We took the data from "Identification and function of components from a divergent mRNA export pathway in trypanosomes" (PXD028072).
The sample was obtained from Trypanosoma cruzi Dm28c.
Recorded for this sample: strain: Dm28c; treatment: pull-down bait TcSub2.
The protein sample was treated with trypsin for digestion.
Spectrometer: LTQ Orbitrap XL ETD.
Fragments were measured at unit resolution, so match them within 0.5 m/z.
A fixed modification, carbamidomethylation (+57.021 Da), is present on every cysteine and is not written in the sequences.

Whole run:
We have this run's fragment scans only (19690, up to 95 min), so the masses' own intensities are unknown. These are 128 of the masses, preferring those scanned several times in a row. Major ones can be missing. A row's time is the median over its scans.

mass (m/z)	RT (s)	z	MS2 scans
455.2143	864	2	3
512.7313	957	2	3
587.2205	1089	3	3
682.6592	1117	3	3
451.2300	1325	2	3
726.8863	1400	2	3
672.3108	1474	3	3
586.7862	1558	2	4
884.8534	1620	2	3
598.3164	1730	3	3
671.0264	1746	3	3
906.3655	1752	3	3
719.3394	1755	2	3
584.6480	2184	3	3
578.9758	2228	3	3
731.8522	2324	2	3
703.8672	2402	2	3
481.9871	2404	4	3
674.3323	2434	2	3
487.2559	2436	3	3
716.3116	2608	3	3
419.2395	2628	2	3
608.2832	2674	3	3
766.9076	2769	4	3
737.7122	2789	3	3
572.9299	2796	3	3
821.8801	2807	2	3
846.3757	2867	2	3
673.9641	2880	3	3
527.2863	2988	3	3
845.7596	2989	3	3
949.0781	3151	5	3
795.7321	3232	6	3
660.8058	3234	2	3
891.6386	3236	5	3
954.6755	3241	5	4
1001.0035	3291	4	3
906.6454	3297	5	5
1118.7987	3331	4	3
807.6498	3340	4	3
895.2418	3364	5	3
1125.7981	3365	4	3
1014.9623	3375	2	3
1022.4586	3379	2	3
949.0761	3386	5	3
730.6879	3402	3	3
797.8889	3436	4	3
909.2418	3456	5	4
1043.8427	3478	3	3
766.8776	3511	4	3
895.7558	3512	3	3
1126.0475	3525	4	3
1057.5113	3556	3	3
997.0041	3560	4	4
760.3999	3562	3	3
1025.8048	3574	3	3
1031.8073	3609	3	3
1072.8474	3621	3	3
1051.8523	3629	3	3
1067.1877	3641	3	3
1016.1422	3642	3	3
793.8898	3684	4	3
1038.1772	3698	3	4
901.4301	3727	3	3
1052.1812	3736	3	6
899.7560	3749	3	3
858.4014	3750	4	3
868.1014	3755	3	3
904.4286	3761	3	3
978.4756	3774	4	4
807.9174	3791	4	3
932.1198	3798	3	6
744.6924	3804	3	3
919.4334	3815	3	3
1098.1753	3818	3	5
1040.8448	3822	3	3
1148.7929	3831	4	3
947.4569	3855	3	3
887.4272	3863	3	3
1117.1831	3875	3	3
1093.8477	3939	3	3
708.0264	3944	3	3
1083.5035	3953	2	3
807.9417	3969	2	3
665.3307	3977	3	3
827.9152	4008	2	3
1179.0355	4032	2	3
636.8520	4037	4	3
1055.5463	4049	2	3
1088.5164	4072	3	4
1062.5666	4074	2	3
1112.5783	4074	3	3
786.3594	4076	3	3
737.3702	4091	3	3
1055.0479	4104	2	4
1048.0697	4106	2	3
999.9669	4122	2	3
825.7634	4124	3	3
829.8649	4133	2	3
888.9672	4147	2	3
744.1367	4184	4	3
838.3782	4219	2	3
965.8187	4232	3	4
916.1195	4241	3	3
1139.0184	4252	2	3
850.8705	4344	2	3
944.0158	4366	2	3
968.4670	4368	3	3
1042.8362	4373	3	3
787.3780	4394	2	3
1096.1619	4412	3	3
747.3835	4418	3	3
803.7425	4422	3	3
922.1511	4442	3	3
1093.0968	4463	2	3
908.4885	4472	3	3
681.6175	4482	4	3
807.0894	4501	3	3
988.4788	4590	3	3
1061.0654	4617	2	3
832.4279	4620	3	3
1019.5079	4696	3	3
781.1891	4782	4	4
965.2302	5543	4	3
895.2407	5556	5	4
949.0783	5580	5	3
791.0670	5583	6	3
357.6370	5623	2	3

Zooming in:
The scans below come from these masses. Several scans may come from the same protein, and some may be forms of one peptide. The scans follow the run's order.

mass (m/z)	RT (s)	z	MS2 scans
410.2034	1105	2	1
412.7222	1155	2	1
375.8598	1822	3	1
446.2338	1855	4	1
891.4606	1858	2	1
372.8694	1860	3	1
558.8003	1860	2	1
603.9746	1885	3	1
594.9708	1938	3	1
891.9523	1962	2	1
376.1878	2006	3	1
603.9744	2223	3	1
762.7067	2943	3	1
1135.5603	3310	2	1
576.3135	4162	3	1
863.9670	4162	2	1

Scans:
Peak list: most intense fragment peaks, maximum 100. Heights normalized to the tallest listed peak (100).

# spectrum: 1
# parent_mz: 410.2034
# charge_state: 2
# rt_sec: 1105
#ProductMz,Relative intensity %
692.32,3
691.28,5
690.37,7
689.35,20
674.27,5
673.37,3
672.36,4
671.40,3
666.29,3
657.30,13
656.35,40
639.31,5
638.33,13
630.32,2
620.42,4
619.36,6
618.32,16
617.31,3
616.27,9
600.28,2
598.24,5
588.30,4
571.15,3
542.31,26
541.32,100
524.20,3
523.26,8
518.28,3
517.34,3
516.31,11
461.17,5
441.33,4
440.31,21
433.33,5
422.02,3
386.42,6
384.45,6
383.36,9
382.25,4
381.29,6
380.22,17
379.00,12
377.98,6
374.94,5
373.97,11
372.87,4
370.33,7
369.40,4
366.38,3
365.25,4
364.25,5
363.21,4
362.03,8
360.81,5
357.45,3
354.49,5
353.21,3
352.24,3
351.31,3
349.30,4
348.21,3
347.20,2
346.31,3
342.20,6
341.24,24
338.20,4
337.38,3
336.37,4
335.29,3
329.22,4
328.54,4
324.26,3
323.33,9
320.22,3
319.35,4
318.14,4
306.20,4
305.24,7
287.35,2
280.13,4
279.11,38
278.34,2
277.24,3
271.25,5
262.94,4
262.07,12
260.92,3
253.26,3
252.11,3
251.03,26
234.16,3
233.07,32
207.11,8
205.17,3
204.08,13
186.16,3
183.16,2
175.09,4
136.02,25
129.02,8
Proposed peptide: YDTVHGK (secure, 99%)
Source protein: Glyceraldehyde-3-phosphate dehydrogenase, glycosomal (P22513)
Peak annotations:
mz,ion
186.16,y2-H2O
204.08,y2
251.03,a2
262.07,b2-NH3 or y5-H2O 2+
279.11,b2
341.24,y3
380.22,b3
440.31,y4
441.33,y4 13C
461.17,b4-H2O
541.32,y5
542.31,y5 13C
598.24,b5-H2O
616.27,b5
617.31,b5 13C
638.33,y6-H2O
656.35,y6
657.30,y6 13C

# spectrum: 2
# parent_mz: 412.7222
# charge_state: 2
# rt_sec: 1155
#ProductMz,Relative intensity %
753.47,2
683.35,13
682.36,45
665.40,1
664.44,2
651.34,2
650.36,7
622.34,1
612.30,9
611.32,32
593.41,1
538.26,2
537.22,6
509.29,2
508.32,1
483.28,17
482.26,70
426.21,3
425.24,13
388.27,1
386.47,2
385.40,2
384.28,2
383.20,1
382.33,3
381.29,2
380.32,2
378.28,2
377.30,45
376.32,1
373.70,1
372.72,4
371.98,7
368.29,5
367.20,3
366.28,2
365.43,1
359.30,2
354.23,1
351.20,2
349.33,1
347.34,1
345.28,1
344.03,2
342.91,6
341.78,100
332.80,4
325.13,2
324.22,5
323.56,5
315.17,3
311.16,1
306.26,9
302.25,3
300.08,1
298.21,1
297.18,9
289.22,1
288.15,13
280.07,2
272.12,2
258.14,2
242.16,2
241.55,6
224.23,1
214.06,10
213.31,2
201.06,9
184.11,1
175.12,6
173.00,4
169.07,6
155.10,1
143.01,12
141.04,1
Proposed peptide: AAAEGHLR (secure, 99%)
Source protein: Glyceraldehyde-3-phosphate dehydrogenase, glycosomal (P22513)
Peak annotations:
mz,ion
143.01,b2
175.12,y1
214.06,b3
288.15,y2
297.18,y5-H2O 2+
306.26,y5 2+
315.17,a4
341.78,y6 2+
377.30,y7 2+
425.24,y3
426.21,y3 13C
482.26,y4
483.28,y4 13C
537.22,b6
538.26,b6 13C
611.32,y5
612.30,y5 13C
650.36,b7
651.34,b7 13C
682.36,y6
683.35,y6 13C

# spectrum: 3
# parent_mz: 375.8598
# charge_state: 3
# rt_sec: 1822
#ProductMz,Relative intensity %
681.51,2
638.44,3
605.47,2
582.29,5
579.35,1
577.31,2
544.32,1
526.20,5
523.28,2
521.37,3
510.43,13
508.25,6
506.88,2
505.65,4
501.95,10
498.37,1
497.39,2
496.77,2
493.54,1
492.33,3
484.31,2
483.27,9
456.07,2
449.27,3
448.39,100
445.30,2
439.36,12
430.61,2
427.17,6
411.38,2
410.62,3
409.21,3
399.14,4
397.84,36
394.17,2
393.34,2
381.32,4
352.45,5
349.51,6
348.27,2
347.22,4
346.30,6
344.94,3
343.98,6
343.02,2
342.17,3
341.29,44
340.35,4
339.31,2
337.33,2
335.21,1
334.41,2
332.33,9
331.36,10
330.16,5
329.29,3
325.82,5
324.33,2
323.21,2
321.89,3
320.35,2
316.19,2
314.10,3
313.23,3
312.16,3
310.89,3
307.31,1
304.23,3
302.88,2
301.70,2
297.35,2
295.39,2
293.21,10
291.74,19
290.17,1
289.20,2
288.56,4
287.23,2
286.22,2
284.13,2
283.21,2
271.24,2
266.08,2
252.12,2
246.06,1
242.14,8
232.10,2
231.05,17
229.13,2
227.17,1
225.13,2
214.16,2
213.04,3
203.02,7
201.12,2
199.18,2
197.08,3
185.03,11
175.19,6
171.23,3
Proposed peptide: DDTLVVNGHR (secure, 99%)
Source protein: Glyceraldehyde-3-phosphate dehydrogenase, glycosomal (P22513)
Peak annotations:
mz,ion
175.19,y1
185.03,y3 2+
213.04,b2-H2O
231.05,b2
242.14,y4 2+
291.74,y5 2+
312.16,y2
341.29,y6 2+
397.84,y7 2+
427.17,b4-H2O
439.36,y8-H2O 2+
445.30,b4
448.39,y8 2+
483.27,y4
484.31,y4 13C
582.29,y5

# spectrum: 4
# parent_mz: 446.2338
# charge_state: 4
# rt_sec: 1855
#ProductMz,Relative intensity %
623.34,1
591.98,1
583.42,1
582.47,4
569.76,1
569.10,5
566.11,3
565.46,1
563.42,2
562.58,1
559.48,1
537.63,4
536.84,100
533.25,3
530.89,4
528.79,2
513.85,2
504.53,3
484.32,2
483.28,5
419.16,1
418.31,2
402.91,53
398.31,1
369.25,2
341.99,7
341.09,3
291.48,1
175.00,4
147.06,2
Proposed peptide: SSPSVAKDDTLVVNGHR (secure, 99%)
Source protein: Glyceraldehyde-3-phosphate dehydrogenase, glycosomal (P22513)
Peak annotations:
mz,ion
483.28,y4
484.32,y4 13C
504.53,y14 3+
536.84,y15 3+ or b16 3+
563.42,y10 2+
582.47,y5
583.42,y5 13C

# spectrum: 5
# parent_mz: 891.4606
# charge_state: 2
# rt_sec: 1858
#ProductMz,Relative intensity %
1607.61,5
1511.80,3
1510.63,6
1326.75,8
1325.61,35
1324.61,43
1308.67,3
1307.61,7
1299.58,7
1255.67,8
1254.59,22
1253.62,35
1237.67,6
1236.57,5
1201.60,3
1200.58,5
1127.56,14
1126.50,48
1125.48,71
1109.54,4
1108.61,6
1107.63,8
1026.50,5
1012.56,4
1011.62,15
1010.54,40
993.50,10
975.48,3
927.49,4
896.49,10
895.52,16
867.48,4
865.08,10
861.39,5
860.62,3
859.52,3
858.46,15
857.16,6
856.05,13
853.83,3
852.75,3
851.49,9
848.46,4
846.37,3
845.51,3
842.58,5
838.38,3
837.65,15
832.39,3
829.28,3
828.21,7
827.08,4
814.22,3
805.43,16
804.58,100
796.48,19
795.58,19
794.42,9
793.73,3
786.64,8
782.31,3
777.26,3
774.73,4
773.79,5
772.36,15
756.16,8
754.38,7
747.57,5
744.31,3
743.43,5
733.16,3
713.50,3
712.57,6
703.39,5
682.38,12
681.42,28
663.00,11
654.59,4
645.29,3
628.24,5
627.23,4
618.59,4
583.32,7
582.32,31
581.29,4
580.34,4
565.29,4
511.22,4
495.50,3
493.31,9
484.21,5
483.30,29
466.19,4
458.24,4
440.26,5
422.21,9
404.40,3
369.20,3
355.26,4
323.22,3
Proposed peptide: SSPSVAKDDTLVVNGHR (secure, 99%)
Source protein: Glyceraldehyde-3-phosphate dehydrogenase, glycosomal (P22513)
Peak annotations:
mz,ion
369.20,y3
440.26,b5-H2O
458.24,b5
466.19,y4-NH3
483.30,y4
484.21,y4 13C
511.22,b6-H2O
565.29,y5-NH3
582.32,y5
583.32,y5 13C
663.00,y12 2+
681.42,y6
682.38,y6 13C
754.38,b8-H2O
772.36,b8
794.42,y7
795.58,y15-H2O 2+ or b16-H2O 2+
804.58,y15 2+ or b16 2+
895.52,y8
896.49,y8 13C
993.50,y9-NH3
1010.54,y9
1011.62,y9 13C
1107.63,y10-H2O
1125.48,y10
1126.50,y10 13C
1200.58,b12
1201.60,b12 13C
1236.57,y11-NH3
1253.62,y11
1254.59,y11 13C
1307.61,y12-NH3
1308.67,y12-NH3 13C
1324.61,y12
1325.61,y12 13C

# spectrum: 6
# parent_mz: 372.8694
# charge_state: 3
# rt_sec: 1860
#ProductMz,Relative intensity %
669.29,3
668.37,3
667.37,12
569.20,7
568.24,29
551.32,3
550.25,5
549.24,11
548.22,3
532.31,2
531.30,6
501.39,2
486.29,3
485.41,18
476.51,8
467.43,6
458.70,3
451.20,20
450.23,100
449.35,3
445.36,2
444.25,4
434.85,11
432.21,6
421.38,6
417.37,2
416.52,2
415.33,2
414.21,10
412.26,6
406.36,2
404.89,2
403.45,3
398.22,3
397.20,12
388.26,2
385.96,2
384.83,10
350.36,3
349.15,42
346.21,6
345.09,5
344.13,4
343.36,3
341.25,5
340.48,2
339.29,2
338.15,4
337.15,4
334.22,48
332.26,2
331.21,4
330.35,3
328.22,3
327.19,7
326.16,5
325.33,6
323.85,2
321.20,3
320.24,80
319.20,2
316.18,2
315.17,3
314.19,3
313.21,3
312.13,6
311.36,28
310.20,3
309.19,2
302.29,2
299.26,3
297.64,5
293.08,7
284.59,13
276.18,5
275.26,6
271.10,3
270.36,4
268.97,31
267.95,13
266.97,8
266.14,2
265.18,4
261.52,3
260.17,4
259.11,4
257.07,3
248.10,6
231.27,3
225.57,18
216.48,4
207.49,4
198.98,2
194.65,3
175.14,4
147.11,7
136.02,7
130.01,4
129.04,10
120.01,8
Proposed peptide: FKYEVTTTK (secure, 99%)
Source protein: Glyceraldehyde-3-phosphate dehydrogenase, glycosomal (P22513)
Peak annotations:
mz,ion
129.04,y1-H2O
136.02,immonium Y
147.11,y1
225.57,y4 2+
284.59,b4 2+
334.22,b5 2+
349.15,y3
384.83,b6 2+
450.23,y4
451.20,y4 13C
485.41,y8 2+
549.24,y5
568.24,b4
569.20,b4 13C
667.37,b5
668.37,b5 13C

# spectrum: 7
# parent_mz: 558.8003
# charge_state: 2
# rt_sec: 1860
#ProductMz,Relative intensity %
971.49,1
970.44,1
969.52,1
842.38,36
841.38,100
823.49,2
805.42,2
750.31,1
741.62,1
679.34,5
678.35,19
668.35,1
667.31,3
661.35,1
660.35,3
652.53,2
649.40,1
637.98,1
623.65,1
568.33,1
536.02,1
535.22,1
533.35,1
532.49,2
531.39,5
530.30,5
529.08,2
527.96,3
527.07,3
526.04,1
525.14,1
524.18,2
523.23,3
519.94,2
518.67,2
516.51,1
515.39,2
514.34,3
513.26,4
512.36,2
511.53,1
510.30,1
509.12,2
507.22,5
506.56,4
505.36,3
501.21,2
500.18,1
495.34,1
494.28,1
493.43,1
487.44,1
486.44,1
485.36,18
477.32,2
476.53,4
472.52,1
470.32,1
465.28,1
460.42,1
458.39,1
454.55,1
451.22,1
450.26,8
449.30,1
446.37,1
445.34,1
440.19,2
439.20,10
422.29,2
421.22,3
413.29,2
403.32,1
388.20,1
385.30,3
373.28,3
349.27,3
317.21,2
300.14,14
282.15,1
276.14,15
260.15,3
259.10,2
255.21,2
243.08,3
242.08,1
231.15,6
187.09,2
Same neutral mass as scan 6, in a different charge state and at about the same time. The peaks in common include scan 6's b5, y3, y4 and y8 2+.
Proposed peptide: FKYEVTTTK (secure, 99%)
Source protein: Glyceraldehyde-3-phosphate dehydrogenase, glycosomal (P22513)
Peak annotations:
mz,ion
231.15,y2-NH3
276.14,b2
349.27,y3
439.20,b3
440.19,b3 13C
450.26,y4
451.22,y4 13C
485.36,y8 2+
531.39,y5-H2O
532.49,y5-H2O 13C
660.35,y6-H2O
667.31,b5
668.35,b5 13C
678.35,y6
679.34,y6 13C
823.49,y7-H2O
841.38,y7
842.38,y7 13C

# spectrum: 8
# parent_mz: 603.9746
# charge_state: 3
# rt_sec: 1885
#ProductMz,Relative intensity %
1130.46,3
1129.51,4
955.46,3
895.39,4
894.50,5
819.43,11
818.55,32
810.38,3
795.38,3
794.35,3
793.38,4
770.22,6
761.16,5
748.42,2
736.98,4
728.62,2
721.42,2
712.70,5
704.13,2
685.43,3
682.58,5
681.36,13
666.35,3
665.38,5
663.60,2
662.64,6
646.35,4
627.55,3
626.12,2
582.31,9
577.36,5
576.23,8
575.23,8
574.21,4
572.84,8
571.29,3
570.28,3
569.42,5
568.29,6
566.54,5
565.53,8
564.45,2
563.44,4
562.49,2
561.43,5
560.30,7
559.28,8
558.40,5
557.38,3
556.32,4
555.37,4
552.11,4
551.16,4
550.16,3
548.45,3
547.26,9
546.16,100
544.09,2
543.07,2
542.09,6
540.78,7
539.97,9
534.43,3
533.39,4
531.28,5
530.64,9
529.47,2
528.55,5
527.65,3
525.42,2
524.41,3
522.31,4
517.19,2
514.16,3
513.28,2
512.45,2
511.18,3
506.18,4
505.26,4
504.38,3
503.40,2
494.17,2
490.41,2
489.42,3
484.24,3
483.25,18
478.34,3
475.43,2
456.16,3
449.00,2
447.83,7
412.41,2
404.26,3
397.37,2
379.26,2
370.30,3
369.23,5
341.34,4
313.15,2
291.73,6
Relative to scan 5, this peptide measures about 28.00 Da heavier. Shared peaks include scan 5's y4, y5 and y6.
Proposed peptide: SSPS(fo)VAKDDTLVVNGHR (favoured, 75%); or (fo)-SSPSVAKDDTLVVNGHR (outside chance, 5%)
Source protein: Glyceraldehyde-3-phosphate dehydrogenase, glycosomal (P22513), if the peptide is right
Peak annotations (first sequence):
mz,ion
483.25,y4
484.24,y4 13C
539.97,y15-H2O 3+ or b16-H2O 3+
546.16,y15 3+ or b16 3+
575.23,y16 3+
582.31,y5
681.36,y6
685.43,b7
818.55,y15 2+ or b16 2+
1129.51,b11
1130.46,b11 13C

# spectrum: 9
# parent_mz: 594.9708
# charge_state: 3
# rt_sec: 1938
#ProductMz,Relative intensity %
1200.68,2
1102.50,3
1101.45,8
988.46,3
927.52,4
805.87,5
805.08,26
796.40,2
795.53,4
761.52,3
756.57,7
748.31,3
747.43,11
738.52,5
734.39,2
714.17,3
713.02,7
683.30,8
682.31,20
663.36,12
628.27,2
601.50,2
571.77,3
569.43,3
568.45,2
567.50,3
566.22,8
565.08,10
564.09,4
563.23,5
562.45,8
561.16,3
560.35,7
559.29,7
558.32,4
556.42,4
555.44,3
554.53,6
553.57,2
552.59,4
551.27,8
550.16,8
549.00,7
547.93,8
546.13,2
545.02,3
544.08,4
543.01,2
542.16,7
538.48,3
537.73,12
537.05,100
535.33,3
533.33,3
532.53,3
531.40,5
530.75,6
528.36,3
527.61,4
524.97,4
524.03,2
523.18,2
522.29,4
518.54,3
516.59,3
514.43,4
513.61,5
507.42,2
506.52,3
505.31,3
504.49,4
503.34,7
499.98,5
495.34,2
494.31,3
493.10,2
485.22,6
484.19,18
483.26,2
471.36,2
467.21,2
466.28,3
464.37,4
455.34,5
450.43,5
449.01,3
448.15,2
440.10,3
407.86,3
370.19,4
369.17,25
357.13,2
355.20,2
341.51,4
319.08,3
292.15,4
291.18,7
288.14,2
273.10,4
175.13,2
Compared with scan 5, this peptide measures about 0.98 Da heavier. Shared peaks include that scan's b12, y3 and y12 2+.
Proposed peptide: SSPSVAKDDTLVVN(deam)GHR (probable, 95%)
Source protein: Glyceraldehyde-3-phosphate dehydrogenase, glycosomal (P22513)
Peak annotations:
mz,ion
369.17,y3
370.19,y3 13C
484.19,y4
485.22,y4 13C
537.05,y15 3+ or b16 3+
551.27,b11 2+
565.08,y5-H2O
663.36,y12 2+
682.31,y6
683.30,y6 13C
747.43,y14-H2O 2+
795.53,y7
796.40,y7 13C
805.08,y15 2+ or b16 2+
988.46,b10
1101.45,b11
1102.50,b11 13C
1200.68,b12

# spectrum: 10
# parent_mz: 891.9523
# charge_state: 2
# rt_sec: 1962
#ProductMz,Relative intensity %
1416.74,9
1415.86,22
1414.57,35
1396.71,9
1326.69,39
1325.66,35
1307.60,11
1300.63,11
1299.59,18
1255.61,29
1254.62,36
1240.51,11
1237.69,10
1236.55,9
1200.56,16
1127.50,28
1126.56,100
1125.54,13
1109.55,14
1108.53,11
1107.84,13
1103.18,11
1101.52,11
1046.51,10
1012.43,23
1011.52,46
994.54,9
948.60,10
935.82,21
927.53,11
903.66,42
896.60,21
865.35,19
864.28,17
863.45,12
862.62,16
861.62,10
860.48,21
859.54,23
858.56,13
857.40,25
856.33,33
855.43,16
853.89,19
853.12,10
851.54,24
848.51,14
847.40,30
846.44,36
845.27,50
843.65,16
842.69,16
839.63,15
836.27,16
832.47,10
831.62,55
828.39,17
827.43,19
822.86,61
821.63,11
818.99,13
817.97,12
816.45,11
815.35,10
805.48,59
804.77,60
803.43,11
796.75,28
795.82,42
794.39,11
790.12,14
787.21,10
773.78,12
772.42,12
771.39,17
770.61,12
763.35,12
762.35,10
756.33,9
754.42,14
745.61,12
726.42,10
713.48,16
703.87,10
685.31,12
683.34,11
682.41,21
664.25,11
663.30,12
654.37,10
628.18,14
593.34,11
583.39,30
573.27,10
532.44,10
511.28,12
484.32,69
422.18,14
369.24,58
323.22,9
The same neutral mass as scan 9, at another charge and at about the same time. The peaks in common include that scan's b11, b12, y3, y4 and y6.
Proposed peptide: SSPSVAKDDTLVVN(deam)GHR (secure, 99%)
Source protein: Glyceraldehyde-3-phosphate dehydrogenase, glycosomal (P22513)
Peak annotations:
mz,ion
369.24,y3
484.32,y4
511.28,b6-H2O
583.39,y5
682.41,y6
683.34,y6 13C
754.42,b8-H2O
804.77,y15 2+ or b16 2+
896.60,y8
994.54,y9-NH3
1011.52,y9
1012.43,y9 13C
1101.52,b11
1108.53,y10-H2O
1109.55,y10-NH3
1126.56,y10
1127.50,y10 13C
1200.56,b12
1254.62,y11
1255.61,y11 13C
1325.66,y12
1396.71,b14-H2O

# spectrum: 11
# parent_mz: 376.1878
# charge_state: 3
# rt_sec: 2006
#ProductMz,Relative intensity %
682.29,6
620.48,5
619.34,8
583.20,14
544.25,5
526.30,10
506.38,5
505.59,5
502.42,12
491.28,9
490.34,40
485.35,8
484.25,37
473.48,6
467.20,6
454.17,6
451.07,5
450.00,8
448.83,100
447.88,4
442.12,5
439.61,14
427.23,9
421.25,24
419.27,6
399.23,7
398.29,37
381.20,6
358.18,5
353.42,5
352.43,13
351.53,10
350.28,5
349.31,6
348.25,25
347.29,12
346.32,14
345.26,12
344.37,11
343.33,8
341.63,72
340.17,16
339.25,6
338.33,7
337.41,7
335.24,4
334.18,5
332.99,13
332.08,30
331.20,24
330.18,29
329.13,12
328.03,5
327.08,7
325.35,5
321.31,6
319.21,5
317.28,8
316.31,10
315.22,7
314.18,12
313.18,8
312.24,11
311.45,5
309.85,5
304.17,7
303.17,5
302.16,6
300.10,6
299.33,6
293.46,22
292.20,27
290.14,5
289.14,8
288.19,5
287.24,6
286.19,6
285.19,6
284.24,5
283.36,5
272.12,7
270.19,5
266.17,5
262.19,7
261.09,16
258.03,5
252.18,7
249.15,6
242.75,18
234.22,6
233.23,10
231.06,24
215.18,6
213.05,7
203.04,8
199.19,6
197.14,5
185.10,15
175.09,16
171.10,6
Against scan 3, the neutral mass is about 0.98 Da heavier. Recurring here: that scan's b2, y1, y2, y3 2+, y5 2+, y6 2+, y7 2+ and y8 2+.
Proposed peptide: DDTLVVN(deam)GHR (secure, 98%)
Source protein: Glyceraldehyde-3-phosphate dehydrogenase, glycosomal (P22513)
Peak annotations:
mz,ion
175.09,y1
185.10,y3 2+
203.04,a2
231.06,b2
242.75,y4 2+
292.20,y5 2+
312.24,y2
332.08,b3
341.63,y6 2+
398.29,y7 2+
448.83,y8 2+
484.25,y4
485.35,y4 13C
544.25,b5
583.20,y5
682.29,y6

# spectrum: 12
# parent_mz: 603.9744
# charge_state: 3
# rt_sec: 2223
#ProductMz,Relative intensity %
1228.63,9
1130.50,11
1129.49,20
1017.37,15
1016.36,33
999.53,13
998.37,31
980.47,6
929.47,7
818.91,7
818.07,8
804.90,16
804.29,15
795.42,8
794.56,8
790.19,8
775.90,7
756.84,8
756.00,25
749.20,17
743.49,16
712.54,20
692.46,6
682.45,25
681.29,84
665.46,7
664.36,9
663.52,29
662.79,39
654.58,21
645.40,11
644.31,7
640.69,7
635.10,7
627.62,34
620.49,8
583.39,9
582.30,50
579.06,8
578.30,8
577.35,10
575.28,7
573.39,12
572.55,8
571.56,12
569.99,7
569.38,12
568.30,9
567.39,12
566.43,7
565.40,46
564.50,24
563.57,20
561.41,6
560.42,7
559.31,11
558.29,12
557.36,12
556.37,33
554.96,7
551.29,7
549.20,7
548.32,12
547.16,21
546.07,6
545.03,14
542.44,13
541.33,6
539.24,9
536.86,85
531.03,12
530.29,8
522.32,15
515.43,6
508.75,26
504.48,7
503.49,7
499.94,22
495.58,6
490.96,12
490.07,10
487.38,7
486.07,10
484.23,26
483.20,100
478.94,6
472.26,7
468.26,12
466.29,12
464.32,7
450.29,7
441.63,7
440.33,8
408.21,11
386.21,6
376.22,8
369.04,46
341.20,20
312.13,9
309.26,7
Proposed peptide: (fo)-SSPSVAKDDTLVVNGHR (outside chance, 35%); or S(fo)SPSVAKDDTLVVNGHR (outside chance, 25%); or SS(fo)PSVAKDDTLVVNGHR (outside chance, 25%)
Source protein: Glyceraldehyde-3-phosphate dehydrogenase, glycosomal (P22513)
Peak annotations (first sequence):
mz,ion
312.13,y2
341.20,y6 2+
369.04,y3 or b4-H2O
483.20,y4
484.23,y4 13C
486.07,b5
508.75,b10 2+
536.86,y15 3+
556.37,b11-H2O 2+
563.57,y10 2+
565.40,b11 2+
582.30,y5
583.39,y5 13C
627.62,y11 2+
662.79,y12 2+
681.29,y6
682.45,y6 13C
712.54,y13 2+ or b14-H2O 2+
756.00,y14 2+
804.90,y15 2+
998.37,b10-H2O
999.53,b10-H2O 13C
1016.36,b10
1017.37,b10 13C
1129.49,b11
1130.50,b11 13C
1228.63,b12

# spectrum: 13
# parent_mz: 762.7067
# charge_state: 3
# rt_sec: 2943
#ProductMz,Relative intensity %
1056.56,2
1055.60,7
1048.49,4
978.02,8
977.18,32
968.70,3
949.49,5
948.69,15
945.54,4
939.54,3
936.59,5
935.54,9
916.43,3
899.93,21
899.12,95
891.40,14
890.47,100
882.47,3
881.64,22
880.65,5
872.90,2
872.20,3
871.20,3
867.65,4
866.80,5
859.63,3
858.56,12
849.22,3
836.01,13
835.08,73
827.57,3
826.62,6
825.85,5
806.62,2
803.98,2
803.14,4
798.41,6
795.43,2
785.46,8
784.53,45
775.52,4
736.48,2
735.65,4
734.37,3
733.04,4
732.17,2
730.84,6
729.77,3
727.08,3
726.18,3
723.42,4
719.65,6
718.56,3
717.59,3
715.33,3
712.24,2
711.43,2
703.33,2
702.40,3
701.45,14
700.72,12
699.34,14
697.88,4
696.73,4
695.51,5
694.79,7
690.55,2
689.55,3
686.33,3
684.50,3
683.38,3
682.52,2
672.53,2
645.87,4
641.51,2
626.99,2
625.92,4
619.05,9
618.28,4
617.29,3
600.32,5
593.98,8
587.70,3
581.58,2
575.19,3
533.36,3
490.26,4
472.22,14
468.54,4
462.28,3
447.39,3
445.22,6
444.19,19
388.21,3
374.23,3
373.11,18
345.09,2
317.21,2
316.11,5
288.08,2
Proposed peptide: EGFGVQTGLM(ox)TTIHSYTATQK (secure, 99%)
Source protein: Glyceraldehyde-3-phosphate dehydrogenase, glycosomal (P22513)
Peak annotations:
mz,ion
373.11,b4-H2O
374.23,b4-H2O 13C
472.22,b5-H2O
490.26,b5
618.28,b6
699.34,y12 2+
700.72,y19 3+
701.45,b7-H2O
711.43,y6
784.53,y14 2+
798.41,y7
835.08,y15 2+
899.12,y16 2+
935.54,y8
936.59,y8 13C
948.69,y17 2+
977.18,y18 2+
1048.49,y9

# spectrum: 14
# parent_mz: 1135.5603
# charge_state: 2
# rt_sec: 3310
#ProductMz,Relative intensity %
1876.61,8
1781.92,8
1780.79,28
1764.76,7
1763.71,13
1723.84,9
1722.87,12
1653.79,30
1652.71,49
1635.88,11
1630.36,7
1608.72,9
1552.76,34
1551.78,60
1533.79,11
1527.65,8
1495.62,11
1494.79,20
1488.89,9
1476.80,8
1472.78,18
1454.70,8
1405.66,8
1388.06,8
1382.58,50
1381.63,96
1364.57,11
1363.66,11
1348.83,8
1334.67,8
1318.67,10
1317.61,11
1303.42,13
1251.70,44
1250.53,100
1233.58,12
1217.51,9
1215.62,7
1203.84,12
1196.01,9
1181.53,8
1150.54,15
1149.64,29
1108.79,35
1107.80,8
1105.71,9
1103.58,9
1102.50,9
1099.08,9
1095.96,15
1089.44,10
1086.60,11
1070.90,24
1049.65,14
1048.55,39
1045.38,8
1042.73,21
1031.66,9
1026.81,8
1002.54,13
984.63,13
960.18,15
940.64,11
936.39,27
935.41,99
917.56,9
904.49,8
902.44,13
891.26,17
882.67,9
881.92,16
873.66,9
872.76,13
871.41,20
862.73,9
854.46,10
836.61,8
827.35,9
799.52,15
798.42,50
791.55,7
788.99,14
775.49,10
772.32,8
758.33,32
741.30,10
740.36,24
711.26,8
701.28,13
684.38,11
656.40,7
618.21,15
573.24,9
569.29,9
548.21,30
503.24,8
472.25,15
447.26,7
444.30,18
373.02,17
Compared with scan 13, the neutral mass is about 15.99 Da lighter. Recurring here: scan 13's b6, y6, y7, y8 and y9. Shifted by that mass, divided by the ion's charge: that scan's y16 2+ to 891.26, y17 2+ to 940.64.
Proposed peptide: EGFGVQTGLMTTIHSYTATQK (secure, 99%)
Source protein: Glyceraldehyde-3-phosphate dehydrogenase, glycosomal (P22513)
Peak annotations:
mz,ion
373.02,b4-H2O
447.26,y4
472.25,b5-H2O
548.21,y5
618.21,b6
701.28,b7-H2O
711.26,y6
758.33,b8-H2O
798.42,y7
799.52,y7 13C
871.41,b9-H2O
891.26,y16 2+
935.41,y8
936.39,y8 13C
940.64,y17 2+
1002.54,b10-H2O
1042.73,y19 2+
1048.55,y9
1049.65,y9 13C
1149.64,y10
1150.54,y10 13C
1233.58,y11-NH3
1250.53,y11
1251.70,y11 13C
1317.61,b13-H2O
1318.67,b13-H2O 13C
1363.66,y12-H2O
1364.57,y12-H2O 13C
1381.63,y12
1382.58,y12 13C
1454.70,b14-H2O
1472.78,b14
1476.80,y13-H2O
1494.79,y13
1495.62,y13 13C
1533.79,y14-H2O
1551.78,y14
1552.76,y14 13C
1652.71,y15
1653.79,y15 13C
1722.87,b16
1723.84,b16 13C
1780.79,y16
1781.92,y16 13C

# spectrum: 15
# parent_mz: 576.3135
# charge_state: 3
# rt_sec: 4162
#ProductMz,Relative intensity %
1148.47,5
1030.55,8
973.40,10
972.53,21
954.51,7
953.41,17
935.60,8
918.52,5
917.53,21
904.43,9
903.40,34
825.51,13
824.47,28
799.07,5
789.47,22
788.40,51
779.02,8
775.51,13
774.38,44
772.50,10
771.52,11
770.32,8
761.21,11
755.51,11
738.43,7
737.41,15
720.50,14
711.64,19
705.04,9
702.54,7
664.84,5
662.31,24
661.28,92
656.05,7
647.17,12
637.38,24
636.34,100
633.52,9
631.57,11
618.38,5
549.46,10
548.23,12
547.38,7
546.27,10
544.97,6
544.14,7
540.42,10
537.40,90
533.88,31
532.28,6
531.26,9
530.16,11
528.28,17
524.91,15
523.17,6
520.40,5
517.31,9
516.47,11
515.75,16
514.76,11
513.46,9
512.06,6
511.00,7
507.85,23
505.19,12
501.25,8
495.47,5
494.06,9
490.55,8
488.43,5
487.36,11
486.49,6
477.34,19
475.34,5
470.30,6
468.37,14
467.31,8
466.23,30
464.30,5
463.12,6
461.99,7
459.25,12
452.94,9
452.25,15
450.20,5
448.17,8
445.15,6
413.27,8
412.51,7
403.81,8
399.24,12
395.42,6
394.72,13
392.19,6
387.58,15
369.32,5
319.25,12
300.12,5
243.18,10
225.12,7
Proposed peptide: LGVEYVIESTGLFTAK (secure, 99%)
Source protein: Glyceraldehyde-3-phosphate dehydrogenase, glycosomal (P22513)
Peak annotations:
mz,ion
319.25,y3
369.32,y7 2+
399.24,b4
448.17,y4-H2O
452.25,b8 2+
466.23,y4
467.31,y4 13C
477.34,y9 2+
533.88,y10 2+
537.40,b10-H2O 2+
546.27,b10 2+
618.38,y6-H2O
631.57,b12 2+
636.34,y6
637.38,y6 13C
661.28,b6
662.31,b6 13C
664.84,y12 2+
705.04,b13 2+
737.41,y7
738.43,y7 13C
755.51,b14 2+
774.38,b7
775.51,b7 13C
779.02,y14 2+
824.47,y8
825.51,y8 13C
903.40,b8
904.43,b8 13C
953.41,y9
954.51,y9 13C
1148.47,b11

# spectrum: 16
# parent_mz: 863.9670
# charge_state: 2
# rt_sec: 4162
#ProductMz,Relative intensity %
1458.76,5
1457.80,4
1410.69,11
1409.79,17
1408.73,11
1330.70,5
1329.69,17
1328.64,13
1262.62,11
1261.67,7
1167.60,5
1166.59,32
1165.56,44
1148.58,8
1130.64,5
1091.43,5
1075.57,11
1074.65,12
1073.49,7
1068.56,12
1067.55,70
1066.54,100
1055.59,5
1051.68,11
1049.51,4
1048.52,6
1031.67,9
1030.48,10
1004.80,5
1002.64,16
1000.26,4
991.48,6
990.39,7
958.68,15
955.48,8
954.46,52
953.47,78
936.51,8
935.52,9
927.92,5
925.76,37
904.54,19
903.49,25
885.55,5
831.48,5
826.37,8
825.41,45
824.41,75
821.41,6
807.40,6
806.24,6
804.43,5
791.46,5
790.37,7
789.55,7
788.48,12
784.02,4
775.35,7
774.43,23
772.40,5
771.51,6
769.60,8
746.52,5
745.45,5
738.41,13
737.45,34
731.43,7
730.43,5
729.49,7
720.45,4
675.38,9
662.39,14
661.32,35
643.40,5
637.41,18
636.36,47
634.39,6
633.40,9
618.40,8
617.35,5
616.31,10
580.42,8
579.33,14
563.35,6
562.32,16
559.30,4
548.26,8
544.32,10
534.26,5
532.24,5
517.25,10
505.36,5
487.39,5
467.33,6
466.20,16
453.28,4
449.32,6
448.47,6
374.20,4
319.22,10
The same neutral mass as scan 15, in a different charge state and at about the same time. Shared peaks include scan 15's b7, b8, y3, y4, y6, y7, y8 and y9.
Proposed peptide: LGVEYVIESTGLFTAK (secure, 99%)
Source protein: Glyceraldehyde-3-phosphate dehydrogenase, glycosomal (P22513)
Peak annotations:
mz,ion
319.22,y3
449.32,y4-NH3
466.20,y4
467.33,y4 13C
534.26,a5
544.32,b5-H2O
562.32,b5 or y5-NH3
579.33,y5
618.40,y6-H2O
633.40,a6
636.36,y6
637.41,y6 13C
643.40,b6-H2O
661.32,b6
662.39,b6 13C
729.49,y13 2+
737.45,y7
738.41,y7 13C
746.52,a7
774.43,b7
775.35,b7 13C
824.41,y8
825.41,y8 13C
903.49,b8
935.52,y9-H2O
953.47,y9
954.46,y9 13C
1048.52,y10-H2O
1066.54,y10
1067.55,y10 13C
1073.49,b10-H2O
1130.64,b11-H2O
1165.56,y11
1166.59,y11 13C
1261.67,b12
1328.64,y12
1408.73,b13
1457.80,y13
1458.76,y13 13C

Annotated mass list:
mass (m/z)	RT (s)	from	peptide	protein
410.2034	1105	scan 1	YDTVHGK	Glyceraldehyde-3-phosphate dehydrogenase, glycosomal (P22513)
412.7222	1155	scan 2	AAAEGHLR	Glyceraldehyde-3-phosphate dehydrogenase, glycosomal (P22513)
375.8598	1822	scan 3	DDTLVVNGHR	Glyceraldehyde-3-phosphate dehydrogenase, glycosomal (P22513)
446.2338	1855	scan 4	SSPSVAKDDTLVVNGHR	Glyceraldehyde-3-phosphate dehydrogenase, glycosomal (P22513)
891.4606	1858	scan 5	SSPSVAKDDTLVVNGHR	Glyceraldehyde-3-phosphate dehydrogenase, glycosomal (P22513)
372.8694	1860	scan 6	FKYEVTTTK	Glyceraldehyde-3-phosphate dehydrogenase, glycosomal (P22513)
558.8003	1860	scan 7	FKYEVTTTK	Glyceraldehyde-3-phosphate dehydrogenase, glycosomal (P22513)
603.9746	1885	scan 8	SSPS(fo)VAKDDTLVVNGHR (uncertain)	Glyceraldehyde-3-phosphate dehydrogenase, glycosomal (P22513), if the peptide is right
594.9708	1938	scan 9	SSPSVAKDDTLVVN(deam)GHR	Glyceraldehyde-3-phosphate dehydrogenase, glycosomal (P22513)
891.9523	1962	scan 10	SSPSVAKDDTLVVN(deam)GHR	Glyceraldehyde-3-phosphate dehydrogenase, glycosomal (P22513)
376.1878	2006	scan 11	DDTLVVN(deam)GHR	Glyceraldehyde-3-phosphate dehydrogenase, glycosomal (P22513)
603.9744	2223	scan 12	(fo)-SSPSVAKDDTLVVNGHR (site uncertain)	Glyceraldehyde-3-phosphate dehydrogenase, glycosomal (P22513)
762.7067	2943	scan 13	EGFGVQTGLM(ox)TTIHSYTATQK	Glyceraldehyde-3-phosphate dehydrogenase, glycosomal (P22513)
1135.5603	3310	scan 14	EGFGVQTGLMTTIHSYTATQK	Glyceraldehyde-3-phosphate dehydrogenase, glycosomal (P22513)
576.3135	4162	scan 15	LGVEYVIESTGLFTAK	Glyceraldehyde-3-phosphate dehydrogenase, glycosomal (P22513)
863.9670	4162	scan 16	LGVEYVIESTGLFTAK	Glyceraldehyde-3-phosphate dehydrogenase, glycosomal (P22513)

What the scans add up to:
- Scans 1, 2, 3, 4, 5, 6, 7, 9, 10, 11, 12, 13, 14, 15 and 16: 7 peptides of Glyceraldehyde-3-phosphate dehydrogenase, glycosomal (P22513). These scans cover residues 52-84, 102-125 and 181-201 of its 359 residues. Scan 8 may belong here too.